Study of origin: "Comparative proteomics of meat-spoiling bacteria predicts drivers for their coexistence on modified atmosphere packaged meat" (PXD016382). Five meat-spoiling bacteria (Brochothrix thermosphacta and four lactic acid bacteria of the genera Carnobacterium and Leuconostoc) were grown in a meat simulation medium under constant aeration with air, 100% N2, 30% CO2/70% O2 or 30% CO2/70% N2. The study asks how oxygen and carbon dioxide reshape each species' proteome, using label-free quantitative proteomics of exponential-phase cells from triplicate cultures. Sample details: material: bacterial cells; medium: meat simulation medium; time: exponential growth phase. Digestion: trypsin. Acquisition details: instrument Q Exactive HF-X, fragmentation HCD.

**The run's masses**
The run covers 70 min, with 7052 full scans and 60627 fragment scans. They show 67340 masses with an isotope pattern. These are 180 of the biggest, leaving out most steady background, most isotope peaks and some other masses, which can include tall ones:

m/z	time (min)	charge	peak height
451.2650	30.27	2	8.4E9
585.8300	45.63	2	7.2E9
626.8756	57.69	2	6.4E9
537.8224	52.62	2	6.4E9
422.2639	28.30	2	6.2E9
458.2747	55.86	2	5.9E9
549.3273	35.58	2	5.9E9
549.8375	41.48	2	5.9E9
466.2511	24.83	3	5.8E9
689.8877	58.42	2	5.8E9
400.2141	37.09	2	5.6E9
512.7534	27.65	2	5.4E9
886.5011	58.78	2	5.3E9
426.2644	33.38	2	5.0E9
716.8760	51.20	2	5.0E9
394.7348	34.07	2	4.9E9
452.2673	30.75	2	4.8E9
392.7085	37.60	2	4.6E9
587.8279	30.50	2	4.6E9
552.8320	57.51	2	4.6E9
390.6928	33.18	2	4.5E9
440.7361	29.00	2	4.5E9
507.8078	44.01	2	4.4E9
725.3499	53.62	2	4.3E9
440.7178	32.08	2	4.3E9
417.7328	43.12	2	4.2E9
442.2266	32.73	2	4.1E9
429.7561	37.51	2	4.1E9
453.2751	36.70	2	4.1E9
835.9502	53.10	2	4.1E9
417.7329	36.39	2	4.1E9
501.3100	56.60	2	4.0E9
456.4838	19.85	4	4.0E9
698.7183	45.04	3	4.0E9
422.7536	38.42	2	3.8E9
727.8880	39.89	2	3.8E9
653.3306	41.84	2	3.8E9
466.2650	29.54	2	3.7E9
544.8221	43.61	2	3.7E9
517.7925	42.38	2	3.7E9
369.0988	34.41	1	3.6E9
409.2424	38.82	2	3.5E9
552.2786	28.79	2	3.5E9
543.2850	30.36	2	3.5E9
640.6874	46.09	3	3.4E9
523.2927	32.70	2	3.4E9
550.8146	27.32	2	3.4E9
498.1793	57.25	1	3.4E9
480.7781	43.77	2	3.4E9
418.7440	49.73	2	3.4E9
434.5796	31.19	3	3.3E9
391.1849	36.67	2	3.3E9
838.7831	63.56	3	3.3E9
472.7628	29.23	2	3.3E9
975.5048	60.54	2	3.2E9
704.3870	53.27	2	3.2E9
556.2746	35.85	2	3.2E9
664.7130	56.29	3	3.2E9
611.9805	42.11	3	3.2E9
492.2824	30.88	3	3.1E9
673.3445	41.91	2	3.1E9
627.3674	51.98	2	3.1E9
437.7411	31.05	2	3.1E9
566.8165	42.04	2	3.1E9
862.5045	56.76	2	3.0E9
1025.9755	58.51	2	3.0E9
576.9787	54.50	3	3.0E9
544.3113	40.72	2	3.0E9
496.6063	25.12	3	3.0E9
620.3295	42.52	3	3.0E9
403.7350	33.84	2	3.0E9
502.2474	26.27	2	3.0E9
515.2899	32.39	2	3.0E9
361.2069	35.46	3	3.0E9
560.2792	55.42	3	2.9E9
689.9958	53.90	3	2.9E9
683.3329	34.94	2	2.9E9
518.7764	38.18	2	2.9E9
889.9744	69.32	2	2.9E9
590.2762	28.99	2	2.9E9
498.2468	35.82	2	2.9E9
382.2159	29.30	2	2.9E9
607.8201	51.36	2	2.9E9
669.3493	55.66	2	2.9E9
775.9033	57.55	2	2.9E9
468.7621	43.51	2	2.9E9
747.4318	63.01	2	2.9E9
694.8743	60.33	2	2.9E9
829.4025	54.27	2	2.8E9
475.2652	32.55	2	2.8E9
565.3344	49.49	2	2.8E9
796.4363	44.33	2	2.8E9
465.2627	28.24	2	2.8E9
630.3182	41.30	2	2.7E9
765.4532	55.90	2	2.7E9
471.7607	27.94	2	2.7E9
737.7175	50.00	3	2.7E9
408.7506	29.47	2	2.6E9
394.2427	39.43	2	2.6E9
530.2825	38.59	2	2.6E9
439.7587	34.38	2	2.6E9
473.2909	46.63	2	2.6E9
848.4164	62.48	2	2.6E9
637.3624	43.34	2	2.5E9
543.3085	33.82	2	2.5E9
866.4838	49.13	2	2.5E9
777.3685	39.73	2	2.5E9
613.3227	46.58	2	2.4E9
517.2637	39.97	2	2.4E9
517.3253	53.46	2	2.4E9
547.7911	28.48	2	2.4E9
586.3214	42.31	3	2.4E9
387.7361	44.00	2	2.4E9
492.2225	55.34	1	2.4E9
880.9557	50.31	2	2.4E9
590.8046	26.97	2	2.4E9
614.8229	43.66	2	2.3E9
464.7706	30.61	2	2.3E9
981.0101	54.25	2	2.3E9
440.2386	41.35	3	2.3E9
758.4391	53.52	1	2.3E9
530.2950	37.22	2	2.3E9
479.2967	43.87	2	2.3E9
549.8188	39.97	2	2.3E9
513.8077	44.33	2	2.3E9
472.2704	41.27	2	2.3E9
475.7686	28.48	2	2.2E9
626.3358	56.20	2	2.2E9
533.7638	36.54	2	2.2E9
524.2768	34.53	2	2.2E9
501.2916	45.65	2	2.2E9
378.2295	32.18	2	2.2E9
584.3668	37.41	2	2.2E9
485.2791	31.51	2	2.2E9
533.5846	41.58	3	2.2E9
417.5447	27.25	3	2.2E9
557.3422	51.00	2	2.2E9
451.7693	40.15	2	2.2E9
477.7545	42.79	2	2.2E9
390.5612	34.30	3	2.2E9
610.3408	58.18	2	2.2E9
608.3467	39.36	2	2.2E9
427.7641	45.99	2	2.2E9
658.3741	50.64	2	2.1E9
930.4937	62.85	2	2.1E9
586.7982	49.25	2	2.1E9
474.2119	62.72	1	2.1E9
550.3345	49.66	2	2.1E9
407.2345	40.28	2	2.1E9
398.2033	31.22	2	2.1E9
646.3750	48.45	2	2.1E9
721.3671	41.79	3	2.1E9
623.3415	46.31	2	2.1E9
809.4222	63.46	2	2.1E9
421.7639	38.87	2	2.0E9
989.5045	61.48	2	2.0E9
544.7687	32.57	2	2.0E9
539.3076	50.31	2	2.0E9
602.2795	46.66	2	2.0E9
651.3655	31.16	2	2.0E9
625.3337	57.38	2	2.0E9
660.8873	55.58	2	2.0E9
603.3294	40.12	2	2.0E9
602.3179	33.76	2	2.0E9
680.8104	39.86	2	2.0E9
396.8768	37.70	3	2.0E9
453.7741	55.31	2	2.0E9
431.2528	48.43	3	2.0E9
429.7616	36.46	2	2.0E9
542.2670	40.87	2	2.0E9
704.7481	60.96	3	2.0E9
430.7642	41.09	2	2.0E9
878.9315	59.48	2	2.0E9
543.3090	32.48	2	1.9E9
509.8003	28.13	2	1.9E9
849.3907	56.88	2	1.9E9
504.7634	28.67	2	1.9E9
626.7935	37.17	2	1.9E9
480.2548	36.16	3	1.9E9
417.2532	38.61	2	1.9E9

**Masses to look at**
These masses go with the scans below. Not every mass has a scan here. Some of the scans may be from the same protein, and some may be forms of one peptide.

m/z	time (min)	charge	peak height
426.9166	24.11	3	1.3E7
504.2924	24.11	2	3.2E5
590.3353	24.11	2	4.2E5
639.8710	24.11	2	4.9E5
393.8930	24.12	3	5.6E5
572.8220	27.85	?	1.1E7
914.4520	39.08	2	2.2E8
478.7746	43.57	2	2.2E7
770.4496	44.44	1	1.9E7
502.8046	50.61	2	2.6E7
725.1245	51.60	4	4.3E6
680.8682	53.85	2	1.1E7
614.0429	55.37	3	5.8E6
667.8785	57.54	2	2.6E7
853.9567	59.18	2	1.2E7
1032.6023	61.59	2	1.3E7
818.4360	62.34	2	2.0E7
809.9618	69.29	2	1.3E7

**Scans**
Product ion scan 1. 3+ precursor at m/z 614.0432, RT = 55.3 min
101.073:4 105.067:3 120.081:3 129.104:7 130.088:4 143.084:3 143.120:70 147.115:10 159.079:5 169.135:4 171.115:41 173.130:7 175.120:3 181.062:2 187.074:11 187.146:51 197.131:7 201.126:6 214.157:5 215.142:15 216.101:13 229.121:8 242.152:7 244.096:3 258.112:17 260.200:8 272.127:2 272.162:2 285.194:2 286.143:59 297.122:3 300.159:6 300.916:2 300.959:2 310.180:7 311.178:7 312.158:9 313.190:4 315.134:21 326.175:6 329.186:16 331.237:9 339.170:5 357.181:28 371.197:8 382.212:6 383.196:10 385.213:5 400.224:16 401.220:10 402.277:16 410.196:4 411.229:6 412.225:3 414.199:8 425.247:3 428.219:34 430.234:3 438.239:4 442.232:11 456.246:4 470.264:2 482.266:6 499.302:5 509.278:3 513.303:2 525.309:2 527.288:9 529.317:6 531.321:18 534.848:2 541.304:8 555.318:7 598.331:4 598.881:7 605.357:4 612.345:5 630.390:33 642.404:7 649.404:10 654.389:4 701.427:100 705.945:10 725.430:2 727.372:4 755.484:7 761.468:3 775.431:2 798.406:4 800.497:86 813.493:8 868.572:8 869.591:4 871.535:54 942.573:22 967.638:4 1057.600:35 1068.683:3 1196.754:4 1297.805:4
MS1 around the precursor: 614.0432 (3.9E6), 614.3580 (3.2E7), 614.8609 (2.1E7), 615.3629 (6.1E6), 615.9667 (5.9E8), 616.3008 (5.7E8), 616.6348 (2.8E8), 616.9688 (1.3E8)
Matches:
1. TLSQLTGATVLILKPER: 0.99
Ion assignments: 101.073 imm(Q) | 175.120 y1 | 187.146 a2 | 197.131 b2-H2O | 215.142 b2 | 313.190 y5-NH3 2+ | 401.220 y3 | 412.225 b4-H2O | 430.234 b4 | 525.309 b5-H2O | 529.317 y4 | 534.848 y9 2+ | 598.881 y11 2+ | 642.404 y5 | 649.404 y12 2+ | 705.945 y13 2+ | 755.484 y6 | 761.468 y14-NH3 2+ | 813.493 y15 2+ | 868.572 y7 | 967.638 y8 | 1068.683 y9 | 1196.754 y11 | 1297.805 y12
Probable co-eluting peptide: GLDAAVAVEAALK, 2+, precursor 614.36. Ions: 147.115 y1 | 171.115 b2 | 260.200 y2 | 286.143 b3 | 331.237 y3 | 357.181 b4 | 402.277 y4 | 428.219 b5 | 527.288 b6 | 531.321 y5 | 598.331 b7 | 630.390 y6 | 701.427 y7 | 800.497 y8 | 871.535 y9 | 942.573 y10 | 1057.600 y11

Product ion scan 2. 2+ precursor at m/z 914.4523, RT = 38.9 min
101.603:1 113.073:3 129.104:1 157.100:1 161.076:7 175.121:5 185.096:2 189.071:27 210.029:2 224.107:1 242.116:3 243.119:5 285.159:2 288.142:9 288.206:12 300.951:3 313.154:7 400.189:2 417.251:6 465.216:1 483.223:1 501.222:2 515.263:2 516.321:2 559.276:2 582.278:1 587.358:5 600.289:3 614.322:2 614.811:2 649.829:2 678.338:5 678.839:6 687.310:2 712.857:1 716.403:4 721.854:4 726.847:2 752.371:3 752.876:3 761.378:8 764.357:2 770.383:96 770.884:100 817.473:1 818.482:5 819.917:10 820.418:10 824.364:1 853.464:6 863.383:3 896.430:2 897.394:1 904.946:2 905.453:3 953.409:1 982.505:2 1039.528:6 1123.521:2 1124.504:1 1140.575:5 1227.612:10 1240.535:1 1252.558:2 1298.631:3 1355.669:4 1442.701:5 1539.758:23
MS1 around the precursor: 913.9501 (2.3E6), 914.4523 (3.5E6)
Matches: no peptide assigned

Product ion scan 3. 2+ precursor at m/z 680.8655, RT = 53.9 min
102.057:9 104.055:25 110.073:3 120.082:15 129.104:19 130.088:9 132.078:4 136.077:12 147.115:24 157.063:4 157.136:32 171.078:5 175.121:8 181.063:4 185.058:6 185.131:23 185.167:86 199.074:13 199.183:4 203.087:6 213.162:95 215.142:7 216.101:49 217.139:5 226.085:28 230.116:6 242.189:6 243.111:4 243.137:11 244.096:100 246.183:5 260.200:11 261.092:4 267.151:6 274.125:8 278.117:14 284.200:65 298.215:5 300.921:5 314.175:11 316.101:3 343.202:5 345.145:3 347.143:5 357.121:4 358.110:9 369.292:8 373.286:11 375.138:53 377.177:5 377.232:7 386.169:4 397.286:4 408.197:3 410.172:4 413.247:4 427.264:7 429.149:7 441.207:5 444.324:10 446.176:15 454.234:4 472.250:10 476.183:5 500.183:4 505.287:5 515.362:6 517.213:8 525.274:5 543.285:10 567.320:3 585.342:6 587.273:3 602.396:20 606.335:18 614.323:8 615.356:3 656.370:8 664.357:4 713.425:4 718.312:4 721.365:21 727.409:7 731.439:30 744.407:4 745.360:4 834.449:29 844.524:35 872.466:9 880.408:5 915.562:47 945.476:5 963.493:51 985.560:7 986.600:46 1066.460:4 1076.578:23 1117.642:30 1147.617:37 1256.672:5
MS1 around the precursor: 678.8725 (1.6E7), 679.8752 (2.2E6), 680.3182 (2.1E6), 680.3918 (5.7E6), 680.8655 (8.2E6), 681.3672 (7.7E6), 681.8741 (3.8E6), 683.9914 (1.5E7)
Matches:
1. NEMAALESAALIK: 0.90
Ion assignments: 102.057 imm(E) | 104.055 imm(M) | 129.104 y1-H2O | 130.088 y1-NH3 | 147.115 y1 | 157.136 AL-CO internal | 185.131 AL internal | 203.087 MA internal | 215.142 LE-CO internal | 216.101 a2 | 226.085 b2-H2O | 230.116 SAA internal | 242.189 y2-H2O | 243.137 LE internal | 244.096 b2 | 260.200 y2 | 261.092 EM internal | 274.125 MAA internal | 298.215 ALI internal | 314.175 ALE internal | 343.202 SAAL internal | 347.143 a3 | 358.110 b3-NH3 | 373.286 y3 | 375.138 b3 | 429.149 b4-NH3 | 444.324 y4 | 446.176 b4 | 500.183 b5-NH3 | 515.362 y5 | 517.213 b5 | 602.396 y6 | 713.425 y7-H2O | 731.439 y7 | 844.524 y8 | 915.562 y9 | 986.600 y10 | 1117.642 y11
Probable co-eluting peptide: VLAIEIDTQMVK, 2+, precursor 680.39. Ions: 213.162 b2 | 246.183 y2 | 284.200 b3 | 397.286 b4 | 505.287 y4 | 606.335 y5 | 721.365 y6 | 834.449 y7 | 963.493 y8 | 1076.578 y9 | 1147.617 y10

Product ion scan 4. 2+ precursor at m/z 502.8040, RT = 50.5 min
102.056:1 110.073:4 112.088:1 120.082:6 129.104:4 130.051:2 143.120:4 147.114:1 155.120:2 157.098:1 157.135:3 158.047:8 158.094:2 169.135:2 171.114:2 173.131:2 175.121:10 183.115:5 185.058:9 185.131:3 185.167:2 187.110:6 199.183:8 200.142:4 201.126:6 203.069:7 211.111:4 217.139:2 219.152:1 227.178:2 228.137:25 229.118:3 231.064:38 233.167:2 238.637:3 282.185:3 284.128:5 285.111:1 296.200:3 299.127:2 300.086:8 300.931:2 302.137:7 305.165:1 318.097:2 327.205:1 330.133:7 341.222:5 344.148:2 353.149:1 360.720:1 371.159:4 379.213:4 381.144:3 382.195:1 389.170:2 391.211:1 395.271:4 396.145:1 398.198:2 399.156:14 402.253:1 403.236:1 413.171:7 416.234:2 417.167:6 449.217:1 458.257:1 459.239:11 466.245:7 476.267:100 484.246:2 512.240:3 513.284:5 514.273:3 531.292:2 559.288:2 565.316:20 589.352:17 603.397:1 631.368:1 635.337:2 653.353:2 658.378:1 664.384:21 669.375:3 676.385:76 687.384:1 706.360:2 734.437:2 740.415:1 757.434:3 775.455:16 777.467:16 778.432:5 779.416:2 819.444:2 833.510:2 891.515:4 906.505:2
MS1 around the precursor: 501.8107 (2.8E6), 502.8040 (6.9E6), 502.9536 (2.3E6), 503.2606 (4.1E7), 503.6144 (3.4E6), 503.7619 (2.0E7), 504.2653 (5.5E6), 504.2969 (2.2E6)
Matches:
1. LNIVVSGFR: 0.99
Ion assignments: 112.088 imm(R-NH3) | 120.082 imm(F) | 158.094 y1-NH3 | 175.121 y1 | 200.142 a2 | 211.111 b2-NH3 | 228.137 b2 | 305.165 y2-NH3 | 327.205 NIV internal | 341.222 b3 | 379.213 y3 | 449.217 y4-NH3 | 466.245 y4 | 565.316 y5 | 664.384 y6 | 777.467 y7 | 891.515 y8

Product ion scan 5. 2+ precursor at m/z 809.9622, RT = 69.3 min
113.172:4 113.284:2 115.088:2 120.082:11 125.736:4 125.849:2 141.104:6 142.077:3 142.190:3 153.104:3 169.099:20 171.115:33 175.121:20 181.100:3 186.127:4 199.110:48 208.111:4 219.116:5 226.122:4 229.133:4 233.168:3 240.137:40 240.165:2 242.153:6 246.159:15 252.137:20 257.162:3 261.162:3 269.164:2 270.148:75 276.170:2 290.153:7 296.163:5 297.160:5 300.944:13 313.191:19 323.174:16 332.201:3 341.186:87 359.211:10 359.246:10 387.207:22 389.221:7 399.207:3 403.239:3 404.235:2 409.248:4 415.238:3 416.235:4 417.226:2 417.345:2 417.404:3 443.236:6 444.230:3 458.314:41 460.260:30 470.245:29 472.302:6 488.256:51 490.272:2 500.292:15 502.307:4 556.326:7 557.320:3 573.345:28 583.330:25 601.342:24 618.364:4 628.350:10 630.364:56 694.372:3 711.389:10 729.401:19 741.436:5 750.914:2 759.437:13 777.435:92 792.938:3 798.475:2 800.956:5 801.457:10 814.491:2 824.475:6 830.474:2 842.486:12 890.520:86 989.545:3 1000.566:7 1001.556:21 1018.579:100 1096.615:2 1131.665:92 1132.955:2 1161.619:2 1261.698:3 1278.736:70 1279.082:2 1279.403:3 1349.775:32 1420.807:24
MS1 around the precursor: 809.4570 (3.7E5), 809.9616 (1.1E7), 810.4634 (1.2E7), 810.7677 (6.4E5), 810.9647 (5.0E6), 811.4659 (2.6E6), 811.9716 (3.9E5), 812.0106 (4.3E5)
Matches:
1. TPAAFLQLFGDVLAR: 0.99
Ion assignments: 120.082 imm(F) | 141.104 PA-CO internal | 169.099 PA internal | 171.115 a2 | 175.121 y1 | 181.100 b2-H2O | 199.110 b2 | 219.116 AF internal | 229.133 y2-NH3 | 233.168 FL-CO internal | 240.137 PAA internal | 242.153 a3 | 246.159 y2 | 252.137 b3-H2O | 261.162 FL internal | 270.148 b3 | 290.153 AAF internal | 313.191 a4 | 323.174 b4-H2O | 332.201 AFL internal | 341.186 b4 | 359.246 y3 | 387.207 PAAF internal | 389.221 y7 2+ | 403.239 AAFL internal | 458.314 y4 | 460.260 a5 | 470.245 b5-H2O | 488.256 b5 | 500.292 PAAFL internal | 502.307 FLQL internal | 573.345 y5 | 583.330 b6-H2O | 601.342 b6 | 628.350 PAAFLQ internal | 630.364 y6 | 711.389 b7-H2O | 729.401 b7 | 759.437 y14 2+ | 777.435 y7 | 800.956 parent-H2O 2+ | 801.457 parent-H2O 2+ M+1 | 814.491 a8 | 824.475 b8-H2O | 842.486 b8 | 890.520 y8 | 1000.566 y9-H2O | 1001.556 y9-NH3 | 1018.579 y9 | 1131.665 y10 | 1261.698 y11-NH3 | 1278.736 y11 | 1349.775 y12 | 1420.807 y13

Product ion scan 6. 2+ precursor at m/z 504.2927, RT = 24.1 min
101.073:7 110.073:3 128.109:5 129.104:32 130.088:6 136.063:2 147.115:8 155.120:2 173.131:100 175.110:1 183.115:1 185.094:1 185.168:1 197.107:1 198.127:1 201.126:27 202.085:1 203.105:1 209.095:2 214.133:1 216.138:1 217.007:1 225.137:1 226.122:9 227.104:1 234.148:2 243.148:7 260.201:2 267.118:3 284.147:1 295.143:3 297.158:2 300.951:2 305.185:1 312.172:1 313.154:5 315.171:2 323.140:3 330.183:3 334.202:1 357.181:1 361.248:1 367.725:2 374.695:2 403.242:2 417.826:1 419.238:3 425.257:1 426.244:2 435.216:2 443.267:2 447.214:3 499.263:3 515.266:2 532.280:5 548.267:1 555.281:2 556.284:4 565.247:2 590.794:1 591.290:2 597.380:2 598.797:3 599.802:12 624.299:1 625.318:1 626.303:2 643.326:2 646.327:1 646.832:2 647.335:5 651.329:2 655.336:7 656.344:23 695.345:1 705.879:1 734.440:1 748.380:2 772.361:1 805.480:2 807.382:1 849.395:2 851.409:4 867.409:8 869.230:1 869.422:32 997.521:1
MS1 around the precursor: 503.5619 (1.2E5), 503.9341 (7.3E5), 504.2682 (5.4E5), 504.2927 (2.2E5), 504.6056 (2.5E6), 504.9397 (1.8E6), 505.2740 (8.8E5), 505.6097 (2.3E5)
Matches:
1. TTAHHVTIK: 0.90
Ion assignments: 110.073 imm(H) | 129.104 y1-H2O | 130.088 y1-NH3 | 147.115 y1 | 175.110 a2 | 185.094 b2-H2O | 203.105 b2 | 260.201 y2 | 361.248 y3 | 367.725 y6 2+ | 374.695 b7 2+ | 403.242 y7 2+ | 548.267 b5 | 597.380 y5 | 647.335 b6 | 734.440 y6 | 748.380 b7 | 805.480 y7

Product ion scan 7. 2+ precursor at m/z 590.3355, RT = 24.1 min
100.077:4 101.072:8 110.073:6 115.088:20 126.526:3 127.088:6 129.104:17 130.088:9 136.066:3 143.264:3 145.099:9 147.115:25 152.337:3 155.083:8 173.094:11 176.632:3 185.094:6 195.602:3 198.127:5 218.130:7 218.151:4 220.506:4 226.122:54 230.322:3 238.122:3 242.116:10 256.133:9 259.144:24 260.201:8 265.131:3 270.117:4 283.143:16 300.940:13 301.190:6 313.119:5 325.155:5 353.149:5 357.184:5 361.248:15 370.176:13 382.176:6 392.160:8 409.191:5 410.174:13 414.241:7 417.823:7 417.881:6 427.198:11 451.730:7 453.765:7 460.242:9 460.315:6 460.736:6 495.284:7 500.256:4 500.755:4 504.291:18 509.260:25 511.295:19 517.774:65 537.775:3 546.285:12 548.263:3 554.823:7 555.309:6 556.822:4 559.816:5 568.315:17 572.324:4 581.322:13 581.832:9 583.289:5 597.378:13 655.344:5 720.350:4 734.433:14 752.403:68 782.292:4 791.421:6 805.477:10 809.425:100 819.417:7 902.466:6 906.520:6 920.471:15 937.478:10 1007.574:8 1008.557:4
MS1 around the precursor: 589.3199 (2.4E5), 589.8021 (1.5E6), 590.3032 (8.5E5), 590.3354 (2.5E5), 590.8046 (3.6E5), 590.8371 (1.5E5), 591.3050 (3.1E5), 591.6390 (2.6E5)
Against scan 6, this peptide measures about 172.09 Da heavier. The two peak together, so the shorter may have broken off the longer in the ion source. Shared peaks include that scan's y1, y2, y3, y5, y6 and y7. Moved by the same mass, divided by the ion's charge: that scan's b5 to 720.350 (b7 here), b6 to 819.417 (b8 here), b7 to 920.471 (b9 here), b7 2+ to 460.736 (b9 2+ here), y6 2+ to 453.765 (y8 2+ here).
Matches:
1. ATTTAHHVTIK: 0.99
Ion assignments: 110.073 imm(H) | 129.104 y1-H2O | 130.088 y1-NH3 | 145.099 a2 | 147.115 y1 | 155.083 b2-H2O | 173.094 b2 | 256.133 b3-H2O | 260.201 y2 | 283.143 b6-H2O 2+ | 357.184 b4-H2O | 361.248 y3 | 451.730 b9-H2O 2+ | 453.765 y8 2+ | 460.315 y4 | 460.736 b9 2+ | 495.284 y9-H2O 2+ | 504.291 y9 2+ | 554.823 y10 2+ | 581.322 parent-H2O 2+ | 583.289 b6 | 597.378 y5 | 720.350 b7 | 734.433 y6 | 791.421 a8 | 805.477 y7 | 819.417 b8 | 902.466 b9-H2O | 906.520 y8 | 920.471 b9 | 1007.574 y9

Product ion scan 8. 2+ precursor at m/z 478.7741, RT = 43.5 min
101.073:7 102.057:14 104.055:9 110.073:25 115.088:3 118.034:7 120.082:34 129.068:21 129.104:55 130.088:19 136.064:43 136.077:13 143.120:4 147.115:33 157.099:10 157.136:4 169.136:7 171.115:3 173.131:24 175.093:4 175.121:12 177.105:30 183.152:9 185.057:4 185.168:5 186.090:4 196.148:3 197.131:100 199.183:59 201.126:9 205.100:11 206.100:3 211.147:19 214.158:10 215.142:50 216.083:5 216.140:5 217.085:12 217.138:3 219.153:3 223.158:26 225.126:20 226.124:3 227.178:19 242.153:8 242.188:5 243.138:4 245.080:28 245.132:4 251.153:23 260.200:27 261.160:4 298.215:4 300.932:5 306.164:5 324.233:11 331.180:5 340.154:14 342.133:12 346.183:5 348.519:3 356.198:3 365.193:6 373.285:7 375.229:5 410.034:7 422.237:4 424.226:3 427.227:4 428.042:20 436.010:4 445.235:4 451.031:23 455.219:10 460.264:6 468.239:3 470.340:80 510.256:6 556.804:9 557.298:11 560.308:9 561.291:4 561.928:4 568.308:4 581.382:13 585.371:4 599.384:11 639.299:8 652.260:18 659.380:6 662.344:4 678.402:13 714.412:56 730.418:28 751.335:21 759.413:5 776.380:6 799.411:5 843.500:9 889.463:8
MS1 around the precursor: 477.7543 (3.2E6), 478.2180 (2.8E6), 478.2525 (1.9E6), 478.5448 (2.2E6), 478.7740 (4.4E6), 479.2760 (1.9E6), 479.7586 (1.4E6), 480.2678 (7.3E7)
Matches:
1. EIDEPLLK: 0.99
Ion assignments: 102.057 a1 | 129.104 y1-H2O | 130.088 y1-NH3 | 147.115 y1 | 215.142 a2 | 225.126 b2-H2O | 242.188 y2-H2O | 243.138 b2 | 260.200 y2 | 324.233 PLL internal | 340.154 b3-H2O | 342.133 DEP internal | 373.285 y3 | 455.219 IDEP internal | 470.340 y4 | 599.384 y5 | 714.412 y6
Probable co-eluting peptide: ILAVGQLDK, 2+, precursor 478.80. Ions: 227.178 b2 | 298.215 b3 | 375.229 y3 | 560.308 y5 | 659.380 y6 | 730.418 y7 | 843.500 y8

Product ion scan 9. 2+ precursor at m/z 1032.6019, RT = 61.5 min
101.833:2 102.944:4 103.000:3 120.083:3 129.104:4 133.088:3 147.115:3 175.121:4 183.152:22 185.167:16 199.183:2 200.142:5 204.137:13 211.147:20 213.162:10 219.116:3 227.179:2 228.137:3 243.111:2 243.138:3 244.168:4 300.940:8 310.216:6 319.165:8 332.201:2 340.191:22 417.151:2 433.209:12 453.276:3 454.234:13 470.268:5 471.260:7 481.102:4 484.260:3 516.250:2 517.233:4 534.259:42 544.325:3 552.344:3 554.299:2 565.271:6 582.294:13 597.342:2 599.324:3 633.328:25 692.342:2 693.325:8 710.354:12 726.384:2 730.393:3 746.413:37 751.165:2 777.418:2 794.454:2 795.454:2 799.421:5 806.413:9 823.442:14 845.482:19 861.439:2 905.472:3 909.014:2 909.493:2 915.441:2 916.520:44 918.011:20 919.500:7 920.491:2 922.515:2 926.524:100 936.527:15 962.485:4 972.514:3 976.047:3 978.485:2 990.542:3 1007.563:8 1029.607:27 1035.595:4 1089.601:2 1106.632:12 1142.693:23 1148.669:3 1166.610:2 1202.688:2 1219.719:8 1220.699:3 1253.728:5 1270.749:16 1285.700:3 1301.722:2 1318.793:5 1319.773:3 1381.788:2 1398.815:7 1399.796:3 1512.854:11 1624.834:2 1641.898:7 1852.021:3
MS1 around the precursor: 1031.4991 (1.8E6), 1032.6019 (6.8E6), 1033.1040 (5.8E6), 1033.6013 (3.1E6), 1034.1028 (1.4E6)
Matches:
1. LVPLENQQLIAVLVTNDGK: 0.99
Ion assignments: 129.104 y1-H2O | 147.115 y1 | 183.152 PL-CO internal | 185.167 a2 | 199.183 LI-CO internal | 204.137 y2 | 211.147 PL internal | 213.162 b2 | 227.179 LI internal | 243.111 NQ internal | 243.138 LE internal | 310.216 b3 | 319.165 y3 | 340.191 PLE internal | 433.209 y4 | 454.234 PLEN internal | 484.260 NQQL internal | 516.250 y5-H2O | 517.233 y5-NH3 | 534.259 y5 | 552.344 b5 | 582.294 PLENQ internal | 633.328 y6 | 710.354 PLENQQ internal | 746.413 y7 | 777.418 b7-NH3 | 794.454 b7 | 845.482 y8 | 916.520 y9 | 918.011 y17-NH3 2+ | 922.515 b8 | 926.524 y17 2+ | 1029.607 y10 | 1035.595 b9 | 1142.693 y11 | 1202.688 b11-NH3 | 1219.719 b11 | 1253.728 y12-NH3 | 1270.749 y12 | 1318.793 b12 | 1381.788 y13-NH3 | 1398.815 y13 | 1512.854 y14 | 1641.898 y15

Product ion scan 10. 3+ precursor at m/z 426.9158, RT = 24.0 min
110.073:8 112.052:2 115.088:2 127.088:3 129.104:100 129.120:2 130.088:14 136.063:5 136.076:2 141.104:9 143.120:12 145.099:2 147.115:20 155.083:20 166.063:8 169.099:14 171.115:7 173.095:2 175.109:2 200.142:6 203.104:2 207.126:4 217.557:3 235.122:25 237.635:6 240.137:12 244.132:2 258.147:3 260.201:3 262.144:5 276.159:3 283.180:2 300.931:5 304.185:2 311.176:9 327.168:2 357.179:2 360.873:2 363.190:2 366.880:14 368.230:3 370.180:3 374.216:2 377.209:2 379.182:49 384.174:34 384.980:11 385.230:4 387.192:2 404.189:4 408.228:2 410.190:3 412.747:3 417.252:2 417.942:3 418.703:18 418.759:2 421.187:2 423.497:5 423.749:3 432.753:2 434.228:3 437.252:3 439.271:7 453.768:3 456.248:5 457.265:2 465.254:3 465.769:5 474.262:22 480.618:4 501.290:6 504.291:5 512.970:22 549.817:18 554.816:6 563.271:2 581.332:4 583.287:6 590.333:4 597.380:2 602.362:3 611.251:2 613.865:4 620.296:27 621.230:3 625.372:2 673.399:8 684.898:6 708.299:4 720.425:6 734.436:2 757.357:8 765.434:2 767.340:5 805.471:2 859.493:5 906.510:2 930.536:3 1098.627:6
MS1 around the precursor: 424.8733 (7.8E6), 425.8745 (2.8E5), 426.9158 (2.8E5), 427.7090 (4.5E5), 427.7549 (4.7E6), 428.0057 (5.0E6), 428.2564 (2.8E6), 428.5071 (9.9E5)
Relative to scan 7, this peptide measures about 99.07 Da heavier. The two peak together, so the shorter may have broken off the longer in the ion source. The peaks in common include that scan's y1, y2, y5, y6, y7, y8 2+, y9 2+ and y10 2+.
Matches:
1. VATTTAHHVTIK: 0.99
Ion assignments: 110.073 imm(H) | 129.104 y1-H2O | 130.088 y1-NH3 | 143.120 a2 | 147.115 y1 | 171.115 b2 | 260.201 y2 | 453.768 y8 2+ | 456.248 b5-H2O | 474.262 b5 | 504.291 y9 2+ | 554.816 y10 2+ | 581.332 y11-H2O 2+ | 590.333 y11 2+ | 597.380 y5 | 734.436 y6 | 805.471 y7

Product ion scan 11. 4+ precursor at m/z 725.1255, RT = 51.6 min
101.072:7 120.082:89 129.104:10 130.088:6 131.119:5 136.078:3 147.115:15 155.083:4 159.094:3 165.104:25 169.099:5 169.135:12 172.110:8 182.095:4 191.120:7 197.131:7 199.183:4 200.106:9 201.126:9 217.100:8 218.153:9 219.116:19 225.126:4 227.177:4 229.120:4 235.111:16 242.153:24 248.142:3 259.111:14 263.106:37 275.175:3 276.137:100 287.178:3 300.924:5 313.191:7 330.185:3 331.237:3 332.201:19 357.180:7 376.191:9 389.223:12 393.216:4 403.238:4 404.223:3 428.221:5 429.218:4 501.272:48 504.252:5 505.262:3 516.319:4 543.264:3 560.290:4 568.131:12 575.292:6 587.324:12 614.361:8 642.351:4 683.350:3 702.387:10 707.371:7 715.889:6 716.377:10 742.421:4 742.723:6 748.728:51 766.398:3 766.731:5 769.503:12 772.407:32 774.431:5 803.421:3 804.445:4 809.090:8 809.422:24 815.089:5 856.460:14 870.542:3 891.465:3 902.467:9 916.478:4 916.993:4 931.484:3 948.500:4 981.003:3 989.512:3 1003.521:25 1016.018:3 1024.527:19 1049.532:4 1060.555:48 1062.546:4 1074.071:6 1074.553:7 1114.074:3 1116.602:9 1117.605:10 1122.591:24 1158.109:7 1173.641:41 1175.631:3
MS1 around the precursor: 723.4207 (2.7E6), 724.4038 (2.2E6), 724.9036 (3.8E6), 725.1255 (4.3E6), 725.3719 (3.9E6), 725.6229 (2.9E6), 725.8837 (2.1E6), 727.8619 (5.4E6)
Matches: no reliable match

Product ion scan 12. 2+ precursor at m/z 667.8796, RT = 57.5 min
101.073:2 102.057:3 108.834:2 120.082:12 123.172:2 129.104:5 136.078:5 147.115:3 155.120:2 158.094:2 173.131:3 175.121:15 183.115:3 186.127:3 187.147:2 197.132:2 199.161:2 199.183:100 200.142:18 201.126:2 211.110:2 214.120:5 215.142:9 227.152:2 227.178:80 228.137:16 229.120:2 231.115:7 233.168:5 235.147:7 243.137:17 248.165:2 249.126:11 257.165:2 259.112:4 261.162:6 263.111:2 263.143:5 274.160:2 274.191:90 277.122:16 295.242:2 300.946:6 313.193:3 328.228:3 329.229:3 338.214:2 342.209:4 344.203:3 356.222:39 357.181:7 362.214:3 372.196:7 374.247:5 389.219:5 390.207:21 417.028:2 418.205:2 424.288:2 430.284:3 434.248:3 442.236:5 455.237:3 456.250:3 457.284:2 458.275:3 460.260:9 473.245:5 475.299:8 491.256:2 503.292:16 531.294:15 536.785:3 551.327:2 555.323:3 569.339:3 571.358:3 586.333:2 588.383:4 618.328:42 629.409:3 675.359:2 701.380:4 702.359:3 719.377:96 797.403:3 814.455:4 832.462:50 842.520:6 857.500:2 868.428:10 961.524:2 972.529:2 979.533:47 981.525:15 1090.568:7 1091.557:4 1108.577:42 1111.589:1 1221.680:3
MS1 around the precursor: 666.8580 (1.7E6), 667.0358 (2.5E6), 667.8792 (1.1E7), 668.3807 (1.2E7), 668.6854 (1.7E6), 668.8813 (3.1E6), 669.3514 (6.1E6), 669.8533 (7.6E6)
Matches:
1. LLEFLTSAADVR: 0.99
Ion assignments: 102.057 imm(E) | 120.082 imm(F) | 158.094 y1-NH3 | 175.121 y1 | 187.147 LT-CO internal | 197.132 LT-H2O internal | 199.183 a2 | 215.142 LT internal | 227.178 b2 | 233.168 FL-CO internal | 243.137 LE internal | 249.126 EF-CO internal | 257.165 y2-NH3 | 259.112 EF-H2O internal | 261.162 FL internal | 274.191 y2 | 277.122 EF internal | 328.228 a3 | 338.214 b3-H2O | 344.203 FLT-H2O internal | 356.222 b3 | 357.181 AADV internal | 362.214 FLT internal | 372.196 y3-NH3 | 389.219 y3 | 390.207 LEF internal | 460.260 y4 | 475.299 a4 | 491.256 EFLT internal | 503.292 b4 | 531.294 y5 | 618.328 y6 | 719.377 y7 | 814.455 y8-H2O | 832.462 y8 | 961.524 y9-H2O | 979.533 y9 | 1090.568 y10-H2O | 1091.557 y10-NH3 | 1108.577 y10

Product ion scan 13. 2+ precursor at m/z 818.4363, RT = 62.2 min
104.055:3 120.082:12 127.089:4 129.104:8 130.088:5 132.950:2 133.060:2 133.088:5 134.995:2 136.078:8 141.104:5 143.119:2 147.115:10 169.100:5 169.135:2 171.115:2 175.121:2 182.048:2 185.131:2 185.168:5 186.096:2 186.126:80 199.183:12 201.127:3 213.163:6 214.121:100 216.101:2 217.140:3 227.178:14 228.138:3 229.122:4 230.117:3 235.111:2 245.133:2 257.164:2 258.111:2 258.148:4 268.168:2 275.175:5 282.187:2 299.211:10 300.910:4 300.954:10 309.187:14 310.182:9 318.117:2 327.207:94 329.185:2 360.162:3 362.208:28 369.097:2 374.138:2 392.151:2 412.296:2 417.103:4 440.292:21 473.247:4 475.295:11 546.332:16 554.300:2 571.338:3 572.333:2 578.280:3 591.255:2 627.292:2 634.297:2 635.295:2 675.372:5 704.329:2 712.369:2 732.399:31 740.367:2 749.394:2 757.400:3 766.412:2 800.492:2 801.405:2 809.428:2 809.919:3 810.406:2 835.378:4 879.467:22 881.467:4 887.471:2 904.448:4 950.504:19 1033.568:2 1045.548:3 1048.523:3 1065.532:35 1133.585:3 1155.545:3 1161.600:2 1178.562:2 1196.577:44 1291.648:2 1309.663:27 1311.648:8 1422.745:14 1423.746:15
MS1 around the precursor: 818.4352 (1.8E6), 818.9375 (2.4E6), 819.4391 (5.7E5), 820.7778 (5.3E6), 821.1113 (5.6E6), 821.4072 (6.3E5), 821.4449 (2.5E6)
Matches:
1. NVLLMDAFGEALSQK: 0.99
Ion assignments: 104.055 imm(M) | 120.082 imm(F) | 129.104 y1-H2O | 130.088 y1-NH3 | 147.115 y1 | 185.131 AL internal | 185.168 VL-CO internal | 186.126 a2 | 199.183 LL-CO internal | 201.127 LS internal | 213.163 VL internal | 214.121 b2 | 216.101 SQ internal | 217.140 LM-CO internal | 227.178 LL internal | 245.133 LM internal | 257.164 y2-H2O | 258.111 GEA internal | 258.148 y2-NH3 | 275.175 y2 | 299.211 a3 | 310.182 b3-NH3 | 318.117 MDA internal | 327.207 b3 | 329.185 LSQ internal | 360.162 LMD internal | 362.208 y3 | 412.296 a4 | 440.292 b4 | 473.247 LLMD internal | 475.295 y4 | 546.332 y5 | 571.338 b5 | 675.372 y6 | 732.399 y7 | 740.367 b7-NH3 | 757.400 b7 | 809.428 parent-H2O 2+ | 809.919 parent-NH3 2+ | 879.467 y8 | 950.504 y9 | 1065.532 y10 | 1178.562 y11-H2O | 1196.577 y11 | 1291.648 y12-H2O | 1309.663 y12 | 1422.745 y13 | 1423.746 y13 M+1

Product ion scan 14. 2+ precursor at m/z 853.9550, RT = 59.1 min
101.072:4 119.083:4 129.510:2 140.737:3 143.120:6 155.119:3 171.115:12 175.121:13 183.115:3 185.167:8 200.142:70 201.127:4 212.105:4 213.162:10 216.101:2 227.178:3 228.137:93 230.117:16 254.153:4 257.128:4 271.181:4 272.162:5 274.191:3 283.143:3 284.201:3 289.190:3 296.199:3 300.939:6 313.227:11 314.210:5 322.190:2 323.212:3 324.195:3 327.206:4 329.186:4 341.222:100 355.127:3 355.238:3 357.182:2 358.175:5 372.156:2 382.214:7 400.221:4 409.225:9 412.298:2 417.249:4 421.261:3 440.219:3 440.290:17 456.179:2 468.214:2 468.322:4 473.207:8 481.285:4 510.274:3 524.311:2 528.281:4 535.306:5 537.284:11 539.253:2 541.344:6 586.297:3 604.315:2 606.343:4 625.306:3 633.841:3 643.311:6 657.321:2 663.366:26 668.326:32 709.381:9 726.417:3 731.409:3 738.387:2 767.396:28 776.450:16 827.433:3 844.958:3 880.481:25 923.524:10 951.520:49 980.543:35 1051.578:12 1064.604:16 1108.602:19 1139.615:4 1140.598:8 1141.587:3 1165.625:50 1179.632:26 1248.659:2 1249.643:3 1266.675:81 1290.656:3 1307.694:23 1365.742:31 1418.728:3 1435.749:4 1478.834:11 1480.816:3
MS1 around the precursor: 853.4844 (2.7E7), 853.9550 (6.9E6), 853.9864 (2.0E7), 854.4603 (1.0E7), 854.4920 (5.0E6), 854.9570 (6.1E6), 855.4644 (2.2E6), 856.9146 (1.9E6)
Matches:
1. VATQQDIALVMQSFR: 0.90
Ion assignments: 101.072 imm(Q) | 143.120 a2 | 171.115 b2 | 175.121 y1 | 254.153 b3-H2O | 272.162 b3 | 284.201 ALV internal | 322.190 y2 | 357.182 QDI internal | 358.175 TQQ internal | 372.156 QQD internal | 382.214 b4-H2O | 400.221 b4 | 409.225 y3 | 473.207 TQQD internal | 510.274 b5-H2O | 528.281 b5 | 537.284 y4 | 625.306 b6-H2O | 643.311 b6 | 668.326 y5 | 709.381 y12-H2O 2+ | 738.387 b7-H2O | 767.396 y6 | 827.433 b8 | 844.958 parent-H2O 2+ | 880.481 y7 | 951.520 y8 | 1064.604 y9 | 1179.632 y10 | 1290.656 y11-NH3 | 1307.694 y11 | 1418.728 y12-NH3 | 1435.749 y12

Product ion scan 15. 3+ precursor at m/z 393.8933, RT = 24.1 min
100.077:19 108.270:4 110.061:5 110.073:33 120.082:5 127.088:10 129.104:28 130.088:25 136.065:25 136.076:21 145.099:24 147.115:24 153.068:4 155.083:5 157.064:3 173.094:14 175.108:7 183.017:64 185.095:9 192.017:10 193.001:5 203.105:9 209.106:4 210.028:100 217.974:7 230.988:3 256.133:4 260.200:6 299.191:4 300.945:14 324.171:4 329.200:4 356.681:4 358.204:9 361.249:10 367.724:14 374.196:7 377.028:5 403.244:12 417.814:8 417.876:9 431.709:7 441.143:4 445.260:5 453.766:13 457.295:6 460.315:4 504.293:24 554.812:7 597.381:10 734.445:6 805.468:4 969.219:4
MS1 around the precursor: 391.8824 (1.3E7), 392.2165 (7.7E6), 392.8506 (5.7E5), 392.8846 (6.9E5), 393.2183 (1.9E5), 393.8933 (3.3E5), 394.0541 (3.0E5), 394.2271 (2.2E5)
Same neutral mass as scan 7, in a different charge state and at about the same time. The peaks in common include that scan's y3, y4, y5, y6, y7, y8 2+, y9 2+ and y10 2+.
Matches:
1. ATTTAHHVTIK: 0.99
Ion assignments: 110.073 imm(H) | 129.104 y1-H2O | 130.088 y1-NH3 | 145.099 a2 | 147.115 y1 | 155.083 b2-H2O | 173.094 b2 | 256.133 b3-H2O | 260.200 y2 | 299.191 y5 2+ | 361.249 y3 | 367.724 y6 2+ | 374.196 HHV internal | 403.244 y7 2+ | 445.260 y8-NH3 2+ | 453.766 y8 2+ | 460.315 y4 | 504.293 y9 2+ | 554.812 y10 2+ | 597.381 y5 | 734.445 y6 | 805.468 y7

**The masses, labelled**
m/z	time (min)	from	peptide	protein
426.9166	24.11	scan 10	VATTTAHHVTIK	hrcA
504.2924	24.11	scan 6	TTAHHVTIK	hrcA
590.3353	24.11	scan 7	ATTTAHHVTIK	hrcA
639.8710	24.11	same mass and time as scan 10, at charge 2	VATTTAHHVTIK	hrcA
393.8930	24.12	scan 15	ATTTAHHVTIK	hrcA
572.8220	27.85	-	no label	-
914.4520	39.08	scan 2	no label	-
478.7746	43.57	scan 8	EIDEPLLK	hrcA
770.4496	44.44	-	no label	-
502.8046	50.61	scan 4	LNIVVSGFR	hrcA
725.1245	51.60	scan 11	no label	-
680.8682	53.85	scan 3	NEMAALESAALIK	hrcA
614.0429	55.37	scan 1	TLSQLTGATVLILKPER	hrcA
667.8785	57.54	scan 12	LLEFLTSAADVR	hrcA
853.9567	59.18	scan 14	VATQQDIALVMQSFR	hrcA
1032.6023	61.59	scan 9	LVPLENQQLIAVLVTNDGK	hrcA
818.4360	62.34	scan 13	NVLLMDAFGEALSQK	a variant or close relative of hrcA
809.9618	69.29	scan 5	TPAAFLQLFGDVLAR	hrcA

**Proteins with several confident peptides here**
- Scans 1, 3, 4, 5, 6, 7, 8, 9, 10, 12, 13, 14 and 15: 12 peptides of Heat-inducible transcription repressor HrcA (hrcA, A0AB35FWH2) or of its close relatives.